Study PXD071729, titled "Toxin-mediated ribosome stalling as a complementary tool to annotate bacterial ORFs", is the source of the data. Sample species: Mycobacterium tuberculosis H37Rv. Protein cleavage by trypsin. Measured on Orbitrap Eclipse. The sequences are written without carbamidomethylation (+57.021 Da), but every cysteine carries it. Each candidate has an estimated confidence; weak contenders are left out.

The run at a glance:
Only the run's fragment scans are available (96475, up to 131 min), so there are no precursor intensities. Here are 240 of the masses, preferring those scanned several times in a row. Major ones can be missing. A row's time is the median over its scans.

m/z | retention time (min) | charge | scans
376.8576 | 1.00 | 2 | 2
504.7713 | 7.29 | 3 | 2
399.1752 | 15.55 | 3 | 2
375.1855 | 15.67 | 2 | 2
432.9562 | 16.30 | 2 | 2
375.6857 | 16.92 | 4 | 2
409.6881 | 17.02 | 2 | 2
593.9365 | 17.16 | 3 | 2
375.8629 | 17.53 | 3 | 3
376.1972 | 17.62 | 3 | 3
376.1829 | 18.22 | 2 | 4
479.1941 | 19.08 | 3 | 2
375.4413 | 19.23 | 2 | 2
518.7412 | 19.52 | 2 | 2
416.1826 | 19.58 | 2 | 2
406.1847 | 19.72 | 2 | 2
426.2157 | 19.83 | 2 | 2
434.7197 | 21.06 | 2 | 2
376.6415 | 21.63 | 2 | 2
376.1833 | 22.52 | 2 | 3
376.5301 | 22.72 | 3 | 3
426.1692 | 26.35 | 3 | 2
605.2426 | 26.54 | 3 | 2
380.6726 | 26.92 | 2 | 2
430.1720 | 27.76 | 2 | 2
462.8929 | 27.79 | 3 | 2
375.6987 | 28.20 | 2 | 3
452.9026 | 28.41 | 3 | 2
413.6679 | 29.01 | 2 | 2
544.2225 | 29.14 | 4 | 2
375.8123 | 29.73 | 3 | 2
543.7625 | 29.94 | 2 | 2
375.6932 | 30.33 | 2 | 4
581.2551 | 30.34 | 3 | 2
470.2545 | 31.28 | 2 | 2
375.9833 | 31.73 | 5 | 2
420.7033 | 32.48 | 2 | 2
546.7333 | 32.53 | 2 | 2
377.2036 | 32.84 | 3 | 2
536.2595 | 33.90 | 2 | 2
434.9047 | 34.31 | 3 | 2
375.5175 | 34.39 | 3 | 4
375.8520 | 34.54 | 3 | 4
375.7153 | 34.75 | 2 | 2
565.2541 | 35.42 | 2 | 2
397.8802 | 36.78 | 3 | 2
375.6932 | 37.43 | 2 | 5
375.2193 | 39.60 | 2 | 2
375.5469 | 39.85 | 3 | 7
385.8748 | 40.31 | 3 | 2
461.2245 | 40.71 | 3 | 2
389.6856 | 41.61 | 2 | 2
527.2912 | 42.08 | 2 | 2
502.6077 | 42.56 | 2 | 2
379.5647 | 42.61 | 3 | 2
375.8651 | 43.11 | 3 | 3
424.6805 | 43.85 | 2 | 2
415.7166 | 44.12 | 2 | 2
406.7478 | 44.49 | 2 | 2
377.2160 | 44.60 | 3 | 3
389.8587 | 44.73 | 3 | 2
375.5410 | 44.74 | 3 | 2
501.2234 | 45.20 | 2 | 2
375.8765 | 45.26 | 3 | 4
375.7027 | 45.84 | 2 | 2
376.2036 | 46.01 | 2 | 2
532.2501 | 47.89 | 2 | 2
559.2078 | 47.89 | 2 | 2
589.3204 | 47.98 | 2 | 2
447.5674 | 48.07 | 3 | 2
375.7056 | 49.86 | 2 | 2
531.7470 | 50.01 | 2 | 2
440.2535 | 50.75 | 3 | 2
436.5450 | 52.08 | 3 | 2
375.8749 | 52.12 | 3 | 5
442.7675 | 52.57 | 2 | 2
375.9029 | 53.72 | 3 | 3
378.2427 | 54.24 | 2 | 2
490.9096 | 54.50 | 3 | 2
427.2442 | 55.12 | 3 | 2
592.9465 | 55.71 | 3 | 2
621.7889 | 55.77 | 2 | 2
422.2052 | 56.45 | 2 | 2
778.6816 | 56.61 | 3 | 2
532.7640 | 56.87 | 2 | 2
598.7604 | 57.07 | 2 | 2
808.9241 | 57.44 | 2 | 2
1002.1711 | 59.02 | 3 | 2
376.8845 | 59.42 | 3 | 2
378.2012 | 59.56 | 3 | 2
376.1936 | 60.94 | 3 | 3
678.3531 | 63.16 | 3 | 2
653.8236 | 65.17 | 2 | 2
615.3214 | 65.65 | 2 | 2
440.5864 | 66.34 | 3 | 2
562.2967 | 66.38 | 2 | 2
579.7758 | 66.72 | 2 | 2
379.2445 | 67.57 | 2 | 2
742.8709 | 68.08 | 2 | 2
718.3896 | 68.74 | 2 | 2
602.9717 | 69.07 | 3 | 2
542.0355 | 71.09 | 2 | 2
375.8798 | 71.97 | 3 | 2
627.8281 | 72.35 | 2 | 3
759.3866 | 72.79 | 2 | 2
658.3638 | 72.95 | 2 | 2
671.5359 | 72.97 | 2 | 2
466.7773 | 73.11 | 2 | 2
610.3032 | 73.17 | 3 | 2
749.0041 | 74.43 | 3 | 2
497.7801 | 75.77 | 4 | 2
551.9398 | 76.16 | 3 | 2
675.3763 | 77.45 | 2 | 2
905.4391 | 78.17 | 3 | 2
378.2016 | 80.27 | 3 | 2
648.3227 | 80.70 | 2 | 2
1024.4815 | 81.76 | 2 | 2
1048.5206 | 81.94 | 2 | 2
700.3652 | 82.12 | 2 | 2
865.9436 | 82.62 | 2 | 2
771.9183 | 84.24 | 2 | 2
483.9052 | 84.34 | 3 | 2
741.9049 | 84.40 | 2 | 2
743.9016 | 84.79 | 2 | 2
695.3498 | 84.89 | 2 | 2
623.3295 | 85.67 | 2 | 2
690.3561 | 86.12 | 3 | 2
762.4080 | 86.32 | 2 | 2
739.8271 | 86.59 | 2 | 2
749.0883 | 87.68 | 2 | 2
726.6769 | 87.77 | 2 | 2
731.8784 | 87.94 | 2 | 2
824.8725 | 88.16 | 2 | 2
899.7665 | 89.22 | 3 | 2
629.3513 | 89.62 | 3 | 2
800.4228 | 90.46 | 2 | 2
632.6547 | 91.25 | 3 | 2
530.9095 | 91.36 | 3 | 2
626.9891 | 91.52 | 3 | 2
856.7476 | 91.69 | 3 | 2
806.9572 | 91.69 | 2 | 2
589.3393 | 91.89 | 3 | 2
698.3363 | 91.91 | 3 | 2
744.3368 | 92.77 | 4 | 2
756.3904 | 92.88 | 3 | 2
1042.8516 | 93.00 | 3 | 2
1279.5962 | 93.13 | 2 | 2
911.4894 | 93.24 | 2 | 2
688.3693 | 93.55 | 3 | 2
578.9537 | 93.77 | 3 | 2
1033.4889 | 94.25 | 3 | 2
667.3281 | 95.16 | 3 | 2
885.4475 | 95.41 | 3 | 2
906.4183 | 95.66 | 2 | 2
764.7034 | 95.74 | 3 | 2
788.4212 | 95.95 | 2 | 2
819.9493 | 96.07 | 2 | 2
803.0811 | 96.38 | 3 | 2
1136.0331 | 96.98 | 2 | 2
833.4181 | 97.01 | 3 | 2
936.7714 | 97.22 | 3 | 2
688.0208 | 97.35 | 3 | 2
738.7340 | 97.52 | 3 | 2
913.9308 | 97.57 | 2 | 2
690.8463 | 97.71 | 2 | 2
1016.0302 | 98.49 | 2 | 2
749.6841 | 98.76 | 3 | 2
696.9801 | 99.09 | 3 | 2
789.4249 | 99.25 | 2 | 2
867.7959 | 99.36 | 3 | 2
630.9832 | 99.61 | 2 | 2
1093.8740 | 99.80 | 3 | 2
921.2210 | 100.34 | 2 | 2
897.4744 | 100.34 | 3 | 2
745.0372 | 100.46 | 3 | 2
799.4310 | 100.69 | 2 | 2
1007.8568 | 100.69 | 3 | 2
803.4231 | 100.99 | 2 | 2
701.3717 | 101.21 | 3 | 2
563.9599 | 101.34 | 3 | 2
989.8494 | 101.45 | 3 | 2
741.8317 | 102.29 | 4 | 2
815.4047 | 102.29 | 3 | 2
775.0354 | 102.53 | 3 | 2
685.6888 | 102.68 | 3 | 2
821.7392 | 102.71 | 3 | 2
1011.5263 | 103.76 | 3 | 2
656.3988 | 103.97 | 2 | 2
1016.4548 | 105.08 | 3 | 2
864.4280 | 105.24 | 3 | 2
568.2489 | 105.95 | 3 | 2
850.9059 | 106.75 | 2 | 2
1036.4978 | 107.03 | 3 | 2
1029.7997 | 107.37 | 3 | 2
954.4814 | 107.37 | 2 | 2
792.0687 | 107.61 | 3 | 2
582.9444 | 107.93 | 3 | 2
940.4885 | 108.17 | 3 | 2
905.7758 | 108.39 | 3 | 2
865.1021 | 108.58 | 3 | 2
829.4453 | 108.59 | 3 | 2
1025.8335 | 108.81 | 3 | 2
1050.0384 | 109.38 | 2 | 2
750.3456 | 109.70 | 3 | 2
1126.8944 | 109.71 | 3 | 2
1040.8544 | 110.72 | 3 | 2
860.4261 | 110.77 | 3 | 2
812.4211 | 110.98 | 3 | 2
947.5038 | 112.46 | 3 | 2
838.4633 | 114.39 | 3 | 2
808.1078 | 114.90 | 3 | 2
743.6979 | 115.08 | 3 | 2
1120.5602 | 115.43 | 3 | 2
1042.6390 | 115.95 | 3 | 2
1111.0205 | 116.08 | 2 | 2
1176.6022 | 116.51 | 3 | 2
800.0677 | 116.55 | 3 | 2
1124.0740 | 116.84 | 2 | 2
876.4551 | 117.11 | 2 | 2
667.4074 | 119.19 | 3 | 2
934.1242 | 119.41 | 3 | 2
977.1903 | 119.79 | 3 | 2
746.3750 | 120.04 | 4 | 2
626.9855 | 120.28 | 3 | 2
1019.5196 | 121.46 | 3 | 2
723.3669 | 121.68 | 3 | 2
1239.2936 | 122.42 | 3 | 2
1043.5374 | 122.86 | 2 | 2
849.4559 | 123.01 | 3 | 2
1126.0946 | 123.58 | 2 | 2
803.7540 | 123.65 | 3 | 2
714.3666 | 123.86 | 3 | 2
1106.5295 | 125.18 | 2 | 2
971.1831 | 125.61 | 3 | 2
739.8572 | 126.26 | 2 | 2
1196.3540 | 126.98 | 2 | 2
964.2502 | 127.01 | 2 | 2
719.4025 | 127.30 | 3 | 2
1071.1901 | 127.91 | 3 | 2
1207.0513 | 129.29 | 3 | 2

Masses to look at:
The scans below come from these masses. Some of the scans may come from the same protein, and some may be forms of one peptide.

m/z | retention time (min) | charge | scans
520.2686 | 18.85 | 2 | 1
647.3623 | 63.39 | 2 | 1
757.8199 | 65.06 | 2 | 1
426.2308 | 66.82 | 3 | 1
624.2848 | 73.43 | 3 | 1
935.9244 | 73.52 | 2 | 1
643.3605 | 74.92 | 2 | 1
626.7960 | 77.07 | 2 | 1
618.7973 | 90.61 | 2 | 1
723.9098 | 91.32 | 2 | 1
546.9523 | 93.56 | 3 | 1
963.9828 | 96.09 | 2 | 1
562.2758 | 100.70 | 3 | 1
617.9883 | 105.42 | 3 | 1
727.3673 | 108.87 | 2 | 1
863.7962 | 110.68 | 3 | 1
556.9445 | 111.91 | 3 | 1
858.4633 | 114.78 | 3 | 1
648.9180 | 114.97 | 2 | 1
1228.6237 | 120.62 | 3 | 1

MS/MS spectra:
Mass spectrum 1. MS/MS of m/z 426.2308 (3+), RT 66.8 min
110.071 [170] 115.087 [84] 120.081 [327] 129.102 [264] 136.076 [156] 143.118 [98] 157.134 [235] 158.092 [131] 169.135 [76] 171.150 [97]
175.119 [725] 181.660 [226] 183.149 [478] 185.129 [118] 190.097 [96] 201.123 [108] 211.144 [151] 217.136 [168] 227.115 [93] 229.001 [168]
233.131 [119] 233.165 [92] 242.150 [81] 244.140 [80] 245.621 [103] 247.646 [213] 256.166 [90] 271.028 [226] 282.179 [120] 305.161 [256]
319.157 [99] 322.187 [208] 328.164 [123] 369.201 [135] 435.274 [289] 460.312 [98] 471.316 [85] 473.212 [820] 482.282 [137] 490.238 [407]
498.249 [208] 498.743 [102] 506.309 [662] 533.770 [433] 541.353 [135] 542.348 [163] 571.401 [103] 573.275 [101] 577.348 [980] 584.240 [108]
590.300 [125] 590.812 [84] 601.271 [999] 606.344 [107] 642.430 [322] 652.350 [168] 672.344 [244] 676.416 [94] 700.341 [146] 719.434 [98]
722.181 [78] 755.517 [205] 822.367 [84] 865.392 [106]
Assignment: SRNDQVAALFR
Reliability: 99%
Protein: Argininosuccinate lyase (argH, P9WPY7)
Peak identities: 120.081 (imm(F)) | 157.134 (AL-CO internal) | 158.092 (y1-NH3) | 175.119 (y1) | 185.129 (AL internal) | 227.115 (b2-NH3) | 242.150 (VAA internal) | 244.140 (b2) | 256.166 (AAL internal) | 305.161 (y2-NH3) | 322.187 (y2) | 435.274 (y3) | 473.212 (b4) | 506.309 (y4) | 573.275 (a5) | 577.348 (y5) | 584.240 (b5-NH3) | 601.271 (b5) | 672.344 (a6) | 676.416 (y6) | 700.341 (b6)

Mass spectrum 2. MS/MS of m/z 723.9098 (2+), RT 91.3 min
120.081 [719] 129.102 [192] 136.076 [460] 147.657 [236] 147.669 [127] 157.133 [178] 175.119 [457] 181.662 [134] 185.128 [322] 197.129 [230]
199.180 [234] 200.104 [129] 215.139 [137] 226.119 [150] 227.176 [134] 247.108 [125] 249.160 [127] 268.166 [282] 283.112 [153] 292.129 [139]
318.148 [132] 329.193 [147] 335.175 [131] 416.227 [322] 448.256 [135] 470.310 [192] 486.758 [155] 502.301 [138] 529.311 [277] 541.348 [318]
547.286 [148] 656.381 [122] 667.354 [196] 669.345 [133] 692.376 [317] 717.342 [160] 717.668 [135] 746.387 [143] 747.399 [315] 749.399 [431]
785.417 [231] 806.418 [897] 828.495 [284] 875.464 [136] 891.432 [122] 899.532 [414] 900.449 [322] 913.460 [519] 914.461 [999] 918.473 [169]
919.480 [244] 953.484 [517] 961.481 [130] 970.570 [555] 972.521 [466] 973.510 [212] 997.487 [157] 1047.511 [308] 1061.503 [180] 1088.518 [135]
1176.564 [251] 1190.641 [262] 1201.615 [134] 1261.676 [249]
Assignment: LAAGYAANLVVLDR picked at isotope +1
Reliability: 99%
Protein: N-acetylglucosamine-6-phosphate deacetylase (nagA, O53382)
Peak identities: 136.076 (imm(Y)) | 157.133 (a2) | 175.119 (y1) | 185.128 (b2) | 200.104 (AAG internal) | 292.129 (AGY internal) | 502.301 (y4) | 547.286 (b6) | 828.495 (y7) | 899.532 (y8) | 970.570 (y9) | 1190.641 (y11) | 1261.676 (y12)

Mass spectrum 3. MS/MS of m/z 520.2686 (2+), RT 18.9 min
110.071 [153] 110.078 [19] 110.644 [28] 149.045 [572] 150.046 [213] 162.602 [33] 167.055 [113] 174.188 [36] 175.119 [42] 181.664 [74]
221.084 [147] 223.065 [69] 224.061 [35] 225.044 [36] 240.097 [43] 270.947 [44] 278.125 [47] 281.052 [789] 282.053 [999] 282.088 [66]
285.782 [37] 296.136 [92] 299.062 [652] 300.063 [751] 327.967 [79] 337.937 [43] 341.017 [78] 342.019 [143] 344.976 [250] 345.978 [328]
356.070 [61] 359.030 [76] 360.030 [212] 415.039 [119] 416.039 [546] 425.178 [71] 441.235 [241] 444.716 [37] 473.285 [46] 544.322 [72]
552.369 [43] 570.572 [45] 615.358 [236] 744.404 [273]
Assignment: SAHEAAGAAVR
Reliability: 99%
Protein: Argininosuccinate lyase (argH, P9WPY7)
Peak identities: 110.071 (imm(H)) | 175.119 (y1) | 278.125 (b3-H2O) | 296.136 (b3) | 425.178 (b4) | 441.235 (y9++) | 473.285 (y5) | 544.322 (y6) | 615.358 (y7) | 744.404 (y8)

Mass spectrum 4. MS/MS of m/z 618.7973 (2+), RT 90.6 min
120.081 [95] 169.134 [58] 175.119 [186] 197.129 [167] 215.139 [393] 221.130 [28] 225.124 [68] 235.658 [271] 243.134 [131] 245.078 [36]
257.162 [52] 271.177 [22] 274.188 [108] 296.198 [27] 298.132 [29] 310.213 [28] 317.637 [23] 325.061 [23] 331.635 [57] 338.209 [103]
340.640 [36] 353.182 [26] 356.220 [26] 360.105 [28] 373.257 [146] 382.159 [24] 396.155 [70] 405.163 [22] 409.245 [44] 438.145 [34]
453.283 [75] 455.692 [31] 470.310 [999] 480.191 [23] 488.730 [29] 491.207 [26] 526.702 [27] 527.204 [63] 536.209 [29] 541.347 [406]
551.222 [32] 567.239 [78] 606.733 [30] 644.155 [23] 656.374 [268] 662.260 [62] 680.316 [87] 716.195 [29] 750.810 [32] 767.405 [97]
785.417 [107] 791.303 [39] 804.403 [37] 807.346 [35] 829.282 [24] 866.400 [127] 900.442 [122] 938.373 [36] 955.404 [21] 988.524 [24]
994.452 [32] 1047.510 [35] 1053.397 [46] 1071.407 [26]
Assignment: ELQWLCTMR
Reliability: 99%
Protein: Nucleoid-associated protein EspR (espR, P9WJB7)
Peak identities: 175.119 (y1) | 215.139 (a2) | 225.124 (b2-H2O) | 243.134 (b2) | 353.182 (b3-H2O) | 488.730 (y7-H2O++) | 567.239 (y4) | 680.316 (y5) | 866.400 (y6) | 994.452 (y7)

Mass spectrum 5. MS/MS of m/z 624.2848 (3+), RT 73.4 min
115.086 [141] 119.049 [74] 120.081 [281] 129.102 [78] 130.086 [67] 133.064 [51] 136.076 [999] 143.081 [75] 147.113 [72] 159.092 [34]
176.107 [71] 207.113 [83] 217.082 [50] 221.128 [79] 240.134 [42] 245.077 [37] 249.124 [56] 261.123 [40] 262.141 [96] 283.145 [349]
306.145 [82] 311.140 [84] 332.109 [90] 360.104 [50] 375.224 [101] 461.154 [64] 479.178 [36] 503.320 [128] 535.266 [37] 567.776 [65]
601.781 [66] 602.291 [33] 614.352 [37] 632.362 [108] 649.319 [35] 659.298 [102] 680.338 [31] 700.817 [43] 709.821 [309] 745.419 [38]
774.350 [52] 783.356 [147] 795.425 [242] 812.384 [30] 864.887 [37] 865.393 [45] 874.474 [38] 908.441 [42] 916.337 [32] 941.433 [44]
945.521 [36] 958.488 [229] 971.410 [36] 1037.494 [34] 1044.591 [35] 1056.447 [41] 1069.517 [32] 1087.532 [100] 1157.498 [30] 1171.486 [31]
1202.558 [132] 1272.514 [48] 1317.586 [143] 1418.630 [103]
Assignment: AAYFTDDEYYEKLDK
Reliability: 99%
Protein: Nucleoid-associated protein EspR (espR, P9WJB7)
Peak identities: 115.086 (a2) | 120.081 (imm(F)) | 129.102 (y1-H2O) | 130.086 (y1-NH3) | 136.076 (imm(Y)) | 143.081 (b2) | 147.113 (y1) | 217.082 (TD internal) | 221.128 (FT-CO internal) | 245.077 (DE internal) | 249.124 (FT internal) | 262.141 (y2) | 283.145 (YF-CO internal) | 306.145 (b3) | 311.140 (YF internal) | 332.109 (TDD internal) | 360.104 (DDE internal) | 375.224 (y3) | 461.154 (TDDE internal) | 479.178 (FTDD internal) | 503.320 (y4) | 535.266 (y8-H2O++) | 601.781 (y9++) | 614.352 (y5-H2O) | 632.362 (y5) | 659.298 (y10++) | 700.817 (y11-H2O++) | 709.821 (y11++) | 774.350 (y12-H2O++) | 783.356 (y12++) | 795.425 (y6) | 864.887 (y13++) | 865.393 (y13++ isotope) | 958.488 (y7) | 1069.517 (y8-H2O) | 1087.532 (y8) | 1202.558 (y9) | 1317.586 (y10) | 1418.630 (y11)

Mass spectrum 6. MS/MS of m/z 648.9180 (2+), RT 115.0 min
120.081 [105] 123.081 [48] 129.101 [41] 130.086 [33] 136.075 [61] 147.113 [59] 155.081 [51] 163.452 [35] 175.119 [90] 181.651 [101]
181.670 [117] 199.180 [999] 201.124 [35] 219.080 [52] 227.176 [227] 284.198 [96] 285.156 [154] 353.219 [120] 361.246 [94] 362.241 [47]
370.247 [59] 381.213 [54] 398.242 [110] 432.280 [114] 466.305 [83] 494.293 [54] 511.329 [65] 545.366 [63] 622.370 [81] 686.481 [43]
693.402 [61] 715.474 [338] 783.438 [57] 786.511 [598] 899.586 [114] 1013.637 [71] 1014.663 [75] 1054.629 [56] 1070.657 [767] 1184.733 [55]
Assignment: LIGNLAGLLATLK
Reliability: 99%
Protein: Argininosuccinate lyase (argH, P9WPY7)
Peak identities: 129.101 (y1-H2O) | 130.086 (y1-NH3) | 147.113 (y1) | 199.180 (a2) | 227.176 (b2) | 284.198 (b3) | 285.156 (IGN internal) | 361.246 (y3) | 370.247 (a4) | 381.213 (b4-NH3) | 398.242 (b4) | 432.280 (y4) | 494.293 (b5-NH3) | 511.329 (b5) | 545.366 (y5) | 715.474 (y7) | 786.511 (y8) | 899.586 (y9) | 1013.637 (y10) | 1070.657 (y11)

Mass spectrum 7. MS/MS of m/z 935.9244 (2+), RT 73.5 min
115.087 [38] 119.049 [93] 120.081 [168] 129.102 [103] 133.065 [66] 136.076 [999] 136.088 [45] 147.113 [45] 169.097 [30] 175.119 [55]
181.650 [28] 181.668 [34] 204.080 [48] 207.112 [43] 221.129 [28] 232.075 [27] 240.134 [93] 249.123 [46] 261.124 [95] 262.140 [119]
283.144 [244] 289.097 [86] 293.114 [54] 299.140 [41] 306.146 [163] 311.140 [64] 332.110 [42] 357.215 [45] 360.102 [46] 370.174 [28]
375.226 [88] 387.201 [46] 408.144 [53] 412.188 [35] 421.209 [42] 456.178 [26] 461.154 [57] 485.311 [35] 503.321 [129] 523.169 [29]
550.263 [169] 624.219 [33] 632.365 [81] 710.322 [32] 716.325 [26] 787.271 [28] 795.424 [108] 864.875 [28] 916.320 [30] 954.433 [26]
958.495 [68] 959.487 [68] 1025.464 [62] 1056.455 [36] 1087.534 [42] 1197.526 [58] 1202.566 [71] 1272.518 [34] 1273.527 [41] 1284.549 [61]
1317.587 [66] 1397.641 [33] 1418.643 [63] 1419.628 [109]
Same neutral mass as scan 5, in a different charge state and at about the same time. Shared peaks include scan 5's y4, y5, y6, y7, y8, y9, y10 and y11.
Assignment: AAYFTDDEYYEKLDK
Reliability: 99%
Protein: Nucleoid-associated protein EspR (espR, P9WJB7)
Peak identities: 115.087 (a2) | 120.081 (imm(F)) | 129.102 (y1-H2O) | 136.076 (imm(Y)) | 147.113 (y1) | 221.129 (FT-CO internal) | 249.123 (FT internal) | 262.140 (y2) | 283.144 (YF-CO internal) | 293.114 (EY internal) | 306.146 (b3) | 311.140 (YF internal) | 332.110 (TDD internal) | 357.215 (y3-H2O) | 360.102 (DDE internal) | 375.226 (y3) | 408.144 (DEY internal) | 412.188 (YFT internal) | 421.209 (YEK internal) | 456.178 (EYY internal) | 461.154 (TDDE internal) | 485.311 (y4-H2O) | 503.321 (y4) | 523.169 (DDEY internal) | 632.365 (y5) | 795.424 (y6) | 958.495 (y7) | 1087.534 (y8) | 1202.566 (y9) | 1317.587 (y10) | 1418.643 (y11)

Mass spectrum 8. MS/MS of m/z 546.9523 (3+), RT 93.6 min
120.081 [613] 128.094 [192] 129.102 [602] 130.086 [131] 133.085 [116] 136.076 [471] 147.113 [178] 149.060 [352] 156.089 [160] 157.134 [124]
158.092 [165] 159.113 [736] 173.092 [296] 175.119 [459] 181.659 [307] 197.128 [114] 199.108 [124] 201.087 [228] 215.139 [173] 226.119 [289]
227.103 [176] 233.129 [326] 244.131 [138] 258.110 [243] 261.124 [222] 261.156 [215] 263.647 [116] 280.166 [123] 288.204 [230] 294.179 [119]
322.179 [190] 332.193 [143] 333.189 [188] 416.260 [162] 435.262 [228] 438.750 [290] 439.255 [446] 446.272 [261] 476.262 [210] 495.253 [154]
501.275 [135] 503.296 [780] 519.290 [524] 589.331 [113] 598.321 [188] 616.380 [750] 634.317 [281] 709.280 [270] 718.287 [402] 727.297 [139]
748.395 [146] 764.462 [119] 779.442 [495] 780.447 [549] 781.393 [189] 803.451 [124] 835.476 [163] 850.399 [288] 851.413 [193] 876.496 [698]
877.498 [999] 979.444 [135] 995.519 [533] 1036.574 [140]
Assignment: AEGITMSAPYLSQLR picked at isotope +2
Reliability: 99%
Protein: Nucleoid-associated protein EspR (espR, P9WJB7)
Peak identities: 136.076 (imm(Y)) | 158.092 (y1-NH3) | 173.092 (a2) | 175.119 (y1) | 201.087 (b2) | 258.110 (b3) | 288.204 (y2) | 416.260 (y3) | 438.750 (y7++) | 439.255 (y7++ isotope) | 503.296 (y4) | 616.380 (y5) | 779.442 (y6) | 780.447 (y6 isotope) | 876.496 (y7) | 877.498 (y7 isotope)

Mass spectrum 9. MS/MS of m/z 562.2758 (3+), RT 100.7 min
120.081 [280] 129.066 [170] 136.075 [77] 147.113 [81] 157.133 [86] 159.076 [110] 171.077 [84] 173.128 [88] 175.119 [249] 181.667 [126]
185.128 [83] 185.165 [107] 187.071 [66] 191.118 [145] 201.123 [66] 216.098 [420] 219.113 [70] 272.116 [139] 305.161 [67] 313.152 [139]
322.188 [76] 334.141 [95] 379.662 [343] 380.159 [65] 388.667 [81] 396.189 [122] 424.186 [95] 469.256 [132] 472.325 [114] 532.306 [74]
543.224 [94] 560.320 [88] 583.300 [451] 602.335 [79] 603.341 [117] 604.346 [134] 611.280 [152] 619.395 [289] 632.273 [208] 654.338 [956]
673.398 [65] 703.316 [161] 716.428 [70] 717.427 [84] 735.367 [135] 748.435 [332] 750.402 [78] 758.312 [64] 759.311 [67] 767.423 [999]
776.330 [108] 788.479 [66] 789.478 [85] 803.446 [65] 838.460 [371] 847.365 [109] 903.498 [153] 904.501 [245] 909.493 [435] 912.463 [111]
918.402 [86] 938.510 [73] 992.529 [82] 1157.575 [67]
Assignment: TNPSGATM[Oxidation]AALANFFR
Reliability: 99%
Protein: Nucleoid-associated protein EspR (espR, P9WJB7)
Peak identities: 120.081 (imm(F)) | 129.066 (GA internal) | 157.133 (AL-CO internal) | 175.119 (y1) | 185.128 (AL internal) | 216.098 (b2) | 305.161 (y2-NH3) | 313.152 (b3) | 322.188 (y2) | 469.256 (y3) | 583.300 (y4) | 611.280 (b7-H2O) | 654.338 (y5) | 735.367 (y14++) | 750.402 (y6-NH3) | 758.312 (b8-H2O) | 767.423 (y6) | 776.330 (b8) | 838.460 (y7) | 847.365 (b9) | 909.493 (y8) | 918.402 (b10) | 992.529 (y9-CH4SO) | 1157.575 (y10)

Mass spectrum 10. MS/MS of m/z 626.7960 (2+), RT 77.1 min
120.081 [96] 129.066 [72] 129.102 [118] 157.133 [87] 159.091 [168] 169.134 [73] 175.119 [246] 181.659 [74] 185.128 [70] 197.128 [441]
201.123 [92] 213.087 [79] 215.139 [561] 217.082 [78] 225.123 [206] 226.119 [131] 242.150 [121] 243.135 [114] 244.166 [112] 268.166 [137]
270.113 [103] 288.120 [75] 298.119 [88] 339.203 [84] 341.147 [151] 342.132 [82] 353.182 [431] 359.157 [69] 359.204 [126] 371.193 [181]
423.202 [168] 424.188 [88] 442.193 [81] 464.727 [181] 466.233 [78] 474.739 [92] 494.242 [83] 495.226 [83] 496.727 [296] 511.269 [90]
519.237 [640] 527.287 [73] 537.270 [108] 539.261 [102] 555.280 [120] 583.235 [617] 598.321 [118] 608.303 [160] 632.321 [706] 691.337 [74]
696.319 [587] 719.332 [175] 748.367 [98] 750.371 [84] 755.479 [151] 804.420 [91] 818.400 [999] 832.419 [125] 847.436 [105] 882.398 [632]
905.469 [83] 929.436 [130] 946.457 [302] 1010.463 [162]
Relative to scan 4, the neutral mass is about 16.00 Da heavier. Recurring here: that scan's b2 and y1. Moved by the same mass: scan 4's y4 to 583.235, y5 to 696.319, y6 to 882.398, y7 to 1010.463.
Assignment: ELQWLCTM[Oxidation]R
Reliability: 99%
Protein: Nucleoid-associated protein EspR (espR, P9WJB7)
Peak identities: 159.091 (imm(W)) | 175.119 (y1) | 215.139 (a2) | 225.123 (b2-H2O) | 243.135 (b2) | 353.182 (b3-H2O) | 359.204 (y3-CH4SO) | 371.193 (b3) | 423.202 (y3) | 496.727 (y7-H2O++) | 519.237 (y4-CH4SO) | 539.261 (b4-H2O) | 583.235 (y4) | 632.321 (y5-CH4SO) | 696.319 (y5) | 818.400 (y6-CH4SO) | 882.398 (y6) | 946.457 (y7-CH4SO) | 1010.463 (y7)

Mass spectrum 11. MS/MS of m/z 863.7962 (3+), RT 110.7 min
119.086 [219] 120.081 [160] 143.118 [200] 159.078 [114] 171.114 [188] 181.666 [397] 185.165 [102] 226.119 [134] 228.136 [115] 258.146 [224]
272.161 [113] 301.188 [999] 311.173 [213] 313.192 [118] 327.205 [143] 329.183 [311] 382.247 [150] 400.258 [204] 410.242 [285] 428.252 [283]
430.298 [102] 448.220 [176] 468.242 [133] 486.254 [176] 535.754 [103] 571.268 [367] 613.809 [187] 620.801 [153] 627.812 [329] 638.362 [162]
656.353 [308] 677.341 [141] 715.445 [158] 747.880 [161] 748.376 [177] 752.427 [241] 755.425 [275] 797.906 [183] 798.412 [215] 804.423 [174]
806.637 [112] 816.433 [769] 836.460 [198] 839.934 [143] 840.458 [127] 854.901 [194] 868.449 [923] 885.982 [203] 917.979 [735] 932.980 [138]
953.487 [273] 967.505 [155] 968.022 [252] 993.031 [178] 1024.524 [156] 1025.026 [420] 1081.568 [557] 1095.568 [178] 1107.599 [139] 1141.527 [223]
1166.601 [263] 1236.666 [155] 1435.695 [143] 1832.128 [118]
Assignment: VATGVLDVVGALAEQAAAHPSAIM[Oxidation]PGK
Reliability: 99%
Protein: Argininosuccinate lyase (argH, P9WPY7)
Peak identities: 143.118 (a2) | 159.078 (TG internal) | 171.114 (b2) | 228.136 (VGA internal) | 258.146 (TGV internal) | 272.161 (b3) | 301.188 (y3) | 311.173 (b4-H2O) | 327.205 (VVGA internal) | 329.183 (b4) | 400.258 (a5) | 410.242 (b5-H2O) | 428.252 (b5) | 448.220 (y4) | 468.242 (y9-H2O++) | 638.362 (b7-H2O) | 656.353 (b7) | 747.880 (y15++) | 748.376 (y15++ isotope) | 752.427 (y8-CH4SO) | 755.425 (b8) | 798.412 (y8-H2O) | 804.423 (y16++) | 816.433 (y8) | 839.934 (y17++) | 868.449 (y18++) | 885.982 (y19-CH4SO++) | 917.979 (y19++) | 953.487 (y9) | 967.505 (y20++) | 993.031 (y21-CH4SO++) | 1024.524 (y10) | 1025.026 (y21++) | 1081.568 (y22++) | 1095.568 (y11) | 1166.601 (y12) | 1236.666 (y26-H2O++)

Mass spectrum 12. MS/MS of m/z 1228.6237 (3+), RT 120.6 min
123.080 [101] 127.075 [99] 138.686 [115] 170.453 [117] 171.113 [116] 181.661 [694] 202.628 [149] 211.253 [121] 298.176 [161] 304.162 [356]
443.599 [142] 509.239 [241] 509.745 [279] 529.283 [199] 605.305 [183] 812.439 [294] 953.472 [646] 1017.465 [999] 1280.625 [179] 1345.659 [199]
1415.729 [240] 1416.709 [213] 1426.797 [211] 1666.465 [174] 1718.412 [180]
Assignment: none found

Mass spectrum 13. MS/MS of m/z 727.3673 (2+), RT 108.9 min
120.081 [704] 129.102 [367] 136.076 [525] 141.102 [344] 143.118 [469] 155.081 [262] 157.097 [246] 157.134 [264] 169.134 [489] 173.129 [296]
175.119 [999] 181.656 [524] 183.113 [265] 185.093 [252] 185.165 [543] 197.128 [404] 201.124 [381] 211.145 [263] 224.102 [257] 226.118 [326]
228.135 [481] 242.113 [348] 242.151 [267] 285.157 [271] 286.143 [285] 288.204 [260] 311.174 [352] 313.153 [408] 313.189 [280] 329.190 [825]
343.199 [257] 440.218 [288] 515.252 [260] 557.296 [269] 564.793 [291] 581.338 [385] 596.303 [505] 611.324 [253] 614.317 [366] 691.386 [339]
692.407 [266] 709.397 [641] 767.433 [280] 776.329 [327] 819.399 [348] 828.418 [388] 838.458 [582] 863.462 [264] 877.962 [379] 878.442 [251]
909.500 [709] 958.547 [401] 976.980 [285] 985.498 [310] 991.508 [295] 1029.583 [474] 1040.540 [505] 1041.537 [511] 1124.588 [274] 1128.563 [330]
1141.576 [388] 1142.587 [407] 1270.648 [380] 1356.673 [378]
Compared with scan 9, this peptide measures about 231.09 Da lighter. Shared peaks include scan 9's y1, y6, y7 and y8.
Assignment: PSGATMAALANFFR
Reliability: 99%
Protein: Nucleoid-associated protein EspR (espR, P9WJB7)
Peak identities: 120.081 (imm(F)) | 157.097 (a2) | 175.119 (y1) | 185.093 (b2) | 224.102 (b3-H2O) | 242.113 (b3) | 285.157 (a4) | 313.153 (b4) | 767.433 (y6) | 838.458 (y7) | 909.500 (y8) | 1040.540 (y9) | 1041.537 (y9 isotope) | 1141.576 (y10) | 1142.587 (y10 isotope) | 1356.673 (y13)

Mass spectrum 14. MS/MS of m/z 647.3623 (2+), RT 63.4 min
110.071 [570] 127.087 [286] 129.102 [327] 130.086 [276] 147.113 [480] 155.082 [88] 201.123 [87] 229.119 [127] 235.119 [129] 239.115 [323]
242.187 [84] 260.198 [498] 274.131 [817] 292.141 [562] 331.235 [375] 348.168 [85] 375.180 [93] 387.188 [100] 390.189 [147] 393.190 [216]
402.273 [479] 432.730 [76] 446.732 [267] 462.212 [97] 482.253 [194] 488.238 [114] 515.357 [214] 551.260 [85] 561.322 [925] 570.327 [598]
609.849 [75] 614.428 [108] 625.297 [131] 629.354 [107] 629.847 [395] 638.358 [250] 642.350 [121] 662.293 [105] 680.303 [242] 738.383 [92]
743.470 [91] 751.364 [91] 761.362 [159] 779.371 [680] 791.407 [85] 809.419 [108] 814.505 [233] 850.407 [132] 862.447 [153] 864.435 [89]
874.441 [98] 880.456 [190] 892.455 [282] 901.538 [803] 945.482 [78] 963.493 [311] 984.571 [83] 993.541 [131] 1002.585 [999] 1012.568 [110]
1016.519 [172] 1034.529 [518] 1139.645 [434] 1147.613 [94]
Assignment: GPHTSAEVIAALK
Reliability: 99%
Protein: Nucleoid-associated protein EspR (espR, P9WJB7)
Peak identities: 110.071 (imm(H)) | 127.087 (a2) | 129.102 (y1-H2O) | 130.086 (y1-NH3) | 147.113 (y1) | 155.082 (b2) | 201.123 (EV-CO internal) | 229.119 (EV internal) | 235.119 (PH internal) | 239.115 (HT internal) | 242.187 (y2-H2O) | 260.198 (y2) | 274.131 (b3-H2O) | 292.141 (b3) | 331.235 (y3) | 375.180 (b4-H2O) | 387.188 (SAEV internal) | 390.189 (b8++) | 393.190 (b4) | 402.273 (y4) | 446.732 (b9++) | 462.212 (b5-H2O) | 482.253 (b10++) | 515.357 (y5) | 551.260 (b6) | 561.322 (y11-H2O++) | 570.327 (y11++) | 609.849 (y12-H2O++) | 614.428 (y6) | 638.358 (precursor-H2O++) | 662.293 (b7-H2O) | 680.303 (b7) | 743.470 (y7) | 761.362 (b8-H2O) | 779.371 (b8) | 814.505 (y8) | 874.441 (b9-H2O) | 892.455 (b9) | 901.538 (y9) | 945.482 (b10-H2O) | 963.493 (b10) | 984.571 (y10-H2O) | 1002.585 (y10) | 1016.519 (b11-H2O) | 1034.529 (b11) | 1139.645 (y11) | 1147.613 (b12)

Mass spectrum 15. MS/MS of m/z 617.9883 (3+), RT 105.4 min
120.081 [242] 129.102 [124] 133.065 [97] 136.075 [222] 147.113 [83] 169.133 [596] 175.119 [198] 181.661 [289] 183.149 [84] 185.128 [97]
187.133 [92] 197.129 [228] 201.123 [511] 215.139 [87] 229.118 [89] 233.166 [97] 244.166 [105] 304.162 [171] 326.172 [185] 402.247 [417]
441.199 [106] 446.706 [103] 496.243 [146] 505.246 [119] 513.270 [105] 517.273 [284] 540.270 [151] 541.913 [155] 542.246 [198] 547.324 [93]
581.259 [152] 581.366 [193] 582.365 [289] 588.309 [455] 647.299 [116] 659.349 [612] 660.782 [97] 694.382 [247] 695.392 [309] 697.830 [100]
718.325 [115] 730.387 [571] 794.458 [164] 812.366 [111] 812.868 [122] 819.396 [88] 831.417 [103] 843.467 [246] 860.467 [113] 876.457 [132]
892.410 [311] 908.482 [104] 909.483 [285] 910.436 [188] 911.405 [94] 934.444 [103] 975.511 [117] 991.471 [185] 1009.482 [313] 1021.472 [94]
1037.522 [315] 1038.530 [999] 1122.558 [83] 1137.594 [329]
Assignment: APDPAEIESVLAAADGAVR
Reliability: 90%
Protein: N-acetylglucosamine-6-phosphate deacetylase (nagA, O53382)
Peak identities: 175.119 (y1) | 402.247 (y4) | 517.273 (y5) | 540.270 (PAEIE internal) | 581.259 (b6) | 588.309 (y6) | 659.349 (y7) | 730.387 (y8) | 843.467 (y9) | 892.410 (b9-H2O) | 991.471 (b10-H2O) | 1009.482 (b10) | 1122.558 (b11)

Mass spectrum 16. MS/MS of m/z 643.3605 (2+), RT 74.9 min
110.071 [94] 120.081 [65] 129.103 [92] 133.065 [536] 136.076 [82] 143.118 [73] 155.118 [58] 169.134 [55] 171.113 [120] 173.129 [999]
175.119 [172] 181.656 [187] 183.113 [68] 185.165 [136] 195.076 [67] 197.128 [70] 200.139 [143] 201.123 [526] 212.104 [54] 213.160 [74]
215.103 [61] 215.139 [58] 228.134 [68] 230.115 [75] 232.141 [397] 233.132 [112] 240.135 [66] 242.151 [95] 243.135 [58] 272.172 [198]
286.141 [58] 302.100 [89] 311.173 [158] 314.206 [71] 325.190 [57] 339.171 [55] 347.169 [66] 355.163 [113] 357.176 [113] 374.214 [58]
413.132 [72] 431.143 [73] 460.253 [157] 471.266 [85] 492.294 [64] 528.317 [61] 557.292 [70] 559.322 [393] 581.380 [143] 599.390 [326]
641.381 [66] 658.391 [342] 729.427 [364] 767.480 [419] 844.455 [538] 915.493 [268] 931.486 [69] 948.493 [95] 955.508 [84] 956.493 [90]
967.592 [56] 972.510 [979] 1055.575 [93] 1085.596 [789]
Assignment: TVLGADAVVIDGR
Reliability: 99%
Protein: N-acetylglucosamine-6-phosphate deacetylase (nagA, O53382)
Peak identities: 143.118 (LG-CO internal) | 171.113 (LG internal) | 173.129 (a2) | 175.119 (y1) | 183.113 (b2-H2O) | 185.165 (VL-CO internal) | 201.123 (b2) | 213.160 (VL internal) | 232.141 (y2) | 242.151 (LGA internal) | 286.141 (DAV internal) | 314.206 (b3) | 347.169 (y3) | 357.176 (LGAD internal) | 460.253 (y4) | 557.292 (b6) | 559.322 (y5) | 658.391 (y6) | 729.427 (y7) | 844.455 (y8) | 915.493 (y9) | 972.510 (y10) | 1085.596 (y11)

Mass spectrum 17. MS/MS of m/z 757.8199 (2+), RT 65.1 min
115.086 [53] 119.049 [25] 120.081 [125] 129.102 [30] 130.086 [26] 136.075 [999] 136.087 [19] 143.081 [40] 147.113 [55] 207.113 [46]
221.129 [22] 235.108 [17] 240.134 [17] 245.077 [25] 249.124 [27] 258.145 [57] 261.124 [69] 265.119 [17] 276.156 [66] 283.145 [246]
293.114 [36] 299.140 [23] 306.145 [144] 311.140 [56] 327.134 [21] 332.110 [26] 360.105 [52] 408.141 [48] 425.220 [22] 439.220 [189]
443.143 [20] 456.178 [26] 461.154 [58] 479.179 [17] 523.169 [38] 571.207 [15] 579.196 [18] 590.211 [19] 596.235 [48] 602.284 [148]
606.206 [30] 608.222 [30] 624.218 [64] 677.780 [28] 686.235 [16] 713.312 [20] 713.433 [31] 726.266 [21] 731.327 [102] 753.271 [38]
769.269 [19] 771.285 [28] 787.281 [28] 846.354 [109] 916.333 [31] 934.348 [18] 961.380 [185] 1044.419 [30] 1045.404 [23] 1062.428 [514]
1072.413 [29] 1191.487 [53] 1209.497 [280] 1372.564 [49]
Compared with scan 5, this peptide measures about 356.21 Da lighter. The peaks in common include scan 5's b2, b3 and y1. Shifted by that mass: that scan's y5 to 276.156 (y2 here), y6 to 439.220 (y3 here), y7 to 602.284 (y4 here), y8 to 731.327 (y5 here), y9 to 846.354 (y6 here).
Assignment: AAYFTDDEYYEK
Reliability: 99%
Protein: Nucleoid-associated protein EspR (espR, P9WJB7)
Peak identities: 115.086 (a2) | 120.081 (imm(F)) | 129.102 (y1-H2O) | 130.086 (y1-NH3) | 136.075 (imm(Y)) | 143.081 (b2) | 147.113 (y1) | 207.113 (AY-CO internal) | 221.129 (FT-CO internal) | 235.108 (AY internal) | 245.077 (DE internal) | 249.124 (FT internal) | 258.145 (y2-H2O) | 265.119 (EY-CO internal) | 276.156 (y2) | 283.145 (YF-CO internal) | 293.114 (EY internal) | 299.140 (YY-CO internal) | 306.145 (b3) | 311.140 (YF internal) | 327.134 (YY internal) | 332.110 (TDD internal) | 360.105 (DDE internal) | 408.141 (DEY internal) | 439.220 (y3) | 456.178 (EYY internal) | 461.154 (TDDE internal) | 479.179 (FTDD internal) | 523.169 (DDEY internal) | 571.207 (DEYY internal) | 602.284 (y4) | 677.780 (y10-H2O++) | 713.312 (y5-H2O) | 731.327 (y5) | 846.354 (y6) | 961.380 (y7) | 1044.419 (y8-H2O) | 1045.404 (y8-NH3) | 1062.428 (y8) | 1191.487 (y9-H2O) | 1209.497 (y9) | 1372.564 (y10)

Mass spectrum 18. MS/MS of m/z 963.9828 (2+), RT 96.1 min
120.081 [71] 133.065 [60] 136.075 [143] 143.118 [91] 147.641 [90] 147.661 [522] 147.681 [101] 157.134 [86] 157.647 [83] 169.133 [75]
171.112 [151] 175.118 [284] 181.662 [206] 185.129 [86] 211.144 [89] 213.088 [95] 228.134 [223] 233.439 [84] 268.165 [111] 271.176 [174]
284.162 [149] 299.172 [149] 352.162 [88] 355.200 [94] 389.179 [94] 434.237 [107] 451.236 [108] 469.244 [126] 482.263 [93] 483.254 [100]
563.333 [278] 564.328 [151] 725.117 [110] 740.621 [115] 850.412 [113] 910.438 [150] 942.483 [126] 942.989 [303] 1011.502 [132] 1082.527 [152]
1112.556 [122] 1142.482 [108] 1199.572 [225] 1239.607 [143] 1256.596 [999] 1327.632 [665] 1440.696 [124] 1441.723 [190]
Assignment: VAGASTLAGSTTTMDQLFR
Reliability: 99%
Protein: N-acetylglucosamine-6-phosphate deacetylase (nagA, O53382)
Peak identities: 120.081 (imm(F)) | 143.118 (a2) | 157.134 (LA-CO internal) | 171.112 (b2) | 175.118 (y1) | 185.129 (LA internal) | 228.134 (b3) | 271.176 (a4) | 299.172 (b4) | 469.244 (b6-H2O) | 563.333 (y4) | 850.412 (y16++) | 910.438 (y7) | 1011.502 (y8) | 1112.556 (y9) | 1199.572 (y10) | 1256.596 (y11) | 1327.632 (y12) | 1440.696 (y13)

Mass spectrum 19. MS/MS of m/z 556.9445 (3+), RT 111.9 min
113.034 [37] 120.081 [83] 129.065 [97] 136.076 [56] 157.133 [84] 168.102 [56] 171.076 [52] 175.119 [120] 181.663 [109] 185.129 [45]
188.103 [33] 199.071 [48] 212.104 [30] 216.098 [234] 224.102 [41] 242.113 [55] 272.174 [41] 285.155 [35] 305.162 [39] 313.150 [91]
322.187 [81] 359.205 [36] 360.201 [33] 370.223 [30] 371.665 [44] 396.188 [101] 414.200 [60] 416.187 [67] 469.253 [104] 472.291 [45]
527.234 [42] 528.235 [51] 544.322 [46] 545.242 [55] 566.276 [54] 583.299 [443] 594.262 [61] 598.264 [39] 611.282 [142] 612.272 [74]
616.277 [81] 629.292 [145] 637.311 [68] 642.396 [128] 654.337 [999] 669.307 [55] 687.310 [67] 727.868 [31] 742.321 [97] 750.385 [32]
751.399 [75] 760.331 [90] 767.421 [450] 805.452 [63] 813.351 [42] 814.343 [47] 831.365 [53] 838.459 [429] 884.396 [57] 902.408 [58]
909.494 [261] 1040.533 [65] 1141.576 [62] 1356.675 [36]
Compared with scan 9, the neutral mass is about 15.99 Da lighter. The peaks in common include that scan's y1, y2, y3, y4, y5, y6, y7 and y8. Shifted by that mass: scan 9's b8 to 760.331, b9 to 831.365, b10 to 902.408, y10 to 1141.576.
Assignment: TNPSGATMAALANFFR
Reliability: 99%
Protein: Nucleoid-associated protein EspR (espR, P9WJB7)
Peak identities: 120.081 (imm(F)) | 129.065 (GA internal) | 157.133 (AL-CO internal) | 175.119 (y1) | 185.129 (AL internal) | 188.103 (a2) | 199.071 (b2-NH3) | 212.104 (NP internal) | 216.098 (b2) | 224.102 (PSG-H2O internal) | 242.113 (PSG internal) | 285.155 (a3) | 305.162 (y2-NH3) | 313.150 (b3) | 322.187 (y2) | 414.200 (PSGAT internal) | 469.253 (y3) | 528.235 (b6) | 545.242 (PSGATM internal) | 566.276 (y4-NH3) | 583.299 (y4) | 611.282 (b7-H2O) | 629.292 (b7) | 637.311 (y5-NH3) | 654.337 (y5) | 742.321 (b8-H2O) | 750.385 (y6-NH3) | 760.331 (b8) | 767.421 (y6) | 813.351 (b9-H2O) | 814.343 (b9-NH3) | 831.365 (b9) | 838.459 (y7) | 884.396 (b10-H2O) | 902.408 (b10) | 909.494 (y8) | 1040.533 (y9) | 1141.576 (y10) | 1356.675 (y13)

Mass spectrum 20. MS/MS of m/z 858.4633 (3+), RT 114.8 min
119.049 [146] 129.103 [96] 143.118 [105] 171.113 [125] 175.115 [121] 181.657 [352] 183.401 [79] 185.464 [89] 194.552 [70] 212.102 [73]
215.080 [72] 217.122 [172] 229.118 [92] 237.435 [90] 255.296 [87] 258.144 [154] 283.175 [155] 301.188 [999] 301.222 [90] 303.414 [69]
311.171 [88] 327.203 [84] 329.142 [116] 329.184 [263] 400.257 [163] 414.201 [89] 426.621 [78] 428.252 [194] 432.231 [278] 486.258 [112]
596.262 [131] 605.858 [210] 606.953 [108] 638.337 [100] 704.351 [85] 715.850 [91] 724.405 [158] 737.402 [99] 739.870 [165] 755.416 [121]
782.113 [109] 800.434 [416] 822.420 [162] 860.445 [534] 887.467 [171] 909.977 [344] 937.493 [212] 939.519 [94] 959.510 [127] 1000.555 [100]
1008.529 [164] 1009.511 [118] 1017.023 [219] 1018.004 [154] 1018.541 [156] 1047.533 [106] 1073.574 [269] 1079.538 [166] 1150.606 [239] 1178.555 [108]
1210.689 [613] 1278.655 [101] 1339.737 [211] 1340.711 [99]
Compared with scan 11, the neutral mass is about 16.00 Da lighter. Recurring here: that scan's b2, b4, b5, b8 and y3. Shifted by that mass: scan 11's y4 to 432.231, y8 to 800.434, y9 to 937.493, y10 to 1008.529, y12 to 1150.606.
Assignment: VATGVLDVVGALAEQAAAHPSAIMPGK
Reliability: 99%
Protein: Argininosuccinate lyase (argH, P9WPY7)
Peak identities: 129.103 (y1-H2O) | 143.118 (a2) | 171.113 (b2) | 229.118 (LD internal) | 258.144 (TGV internal) | 283.175 (y3-H2O) | 301.188 (y3) | 311.171 (b4-H2O) | 327.203 (VVGA internal) | 329.184 (b4) | 400.257 (a5) | 428.252 (b5) | 432.231 (y4) | 704.351 (y14++) | 739.870 (y15++) | 755.416 (b8) | 800.434 (y8) | 860.445 (y18++) | 887.467 (b19++) | 909.977 (y19++) | 937.493 (y9) | 959.510 (y20++) | 1008.529 (y10) | 1017.023 (y21++) | 1073.574 (y22++) | 1150.606 (y12) | 1278.655 (y13)

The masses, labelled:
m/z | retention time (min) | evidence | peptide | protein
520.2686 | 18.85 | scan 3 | SAHEAAGAAVR | argH
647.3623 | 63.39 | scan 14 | GPHTSAEVIAALK | espR
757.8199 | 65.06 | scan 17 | AAYFTDDEYYEK | espR
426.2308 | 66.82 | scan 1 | SRNDQVAALFR | argH
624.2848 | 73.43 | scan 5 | AAYFTDDEYYEKLDK | espR
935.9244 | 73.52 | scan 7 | AAYFTDDEYYEKLDK | espR
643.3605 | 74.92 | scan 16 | TVLGADAVVIDGR | nagA
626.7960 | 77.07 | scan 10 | ELQWLCTM[Oxidation]R | espR
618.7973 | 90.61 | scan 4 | ELQWLCTMR | espR
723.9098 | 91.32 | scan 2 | LAAGYAANLVVLDR picked at isotope +1 | nagA
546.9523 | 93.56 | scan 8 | AEGITMSAPYLSQLR picked at isotope +2 | espR
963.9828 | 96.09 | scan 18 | VAGASTLAGSTTTMDQLFR | nagA
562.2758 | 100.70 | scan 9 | TNPSGATM[Oxidation]AALANFFR | espR
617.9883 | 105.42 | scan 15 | APDPAEIESVLAAADGAVR | nagA
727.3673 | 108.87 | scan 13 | PSGATMAALANFFR | espR
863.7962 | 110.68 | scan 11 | VATGVLDVVGALAEQAAAHPSAIM[Oxidation]PGK | argH
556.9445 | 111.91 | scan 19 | TNPSGATMAALANFFR | espR
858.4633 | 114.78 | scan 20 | VATGVLDVVGALAEQAAAHPSAIMPGK | argH
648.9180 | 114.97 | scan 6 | LIGNLAGLLATLK | argH
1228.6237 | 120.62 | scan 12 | unknown | -

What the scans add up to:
- Scans 1, 3, 6, 11 and 20: 4 peptides of Argininosuccinate lyase (argH, P9WPY7). These scans cover residues 113-123, 133-159, 304-316 and 388-398 of its 470 residues.
- Scans 2, 15, 16 and 18: 4 peptides of N-acetylglucosamine-6-phosphate deacetylase (nagA, O53382). These scans cover residues 2-14, 142-160, 296-314 and 354-367 of its 383 residues.
- Scans 4, 5, 7, 8, 9, 10, 13, 14, 17 and 19: 7 peptides of Nucleoid-associated protein EspR (espR, P9WJB7). These scans cover residues 22-49, 54-69 and 72-95 of its 132 residues.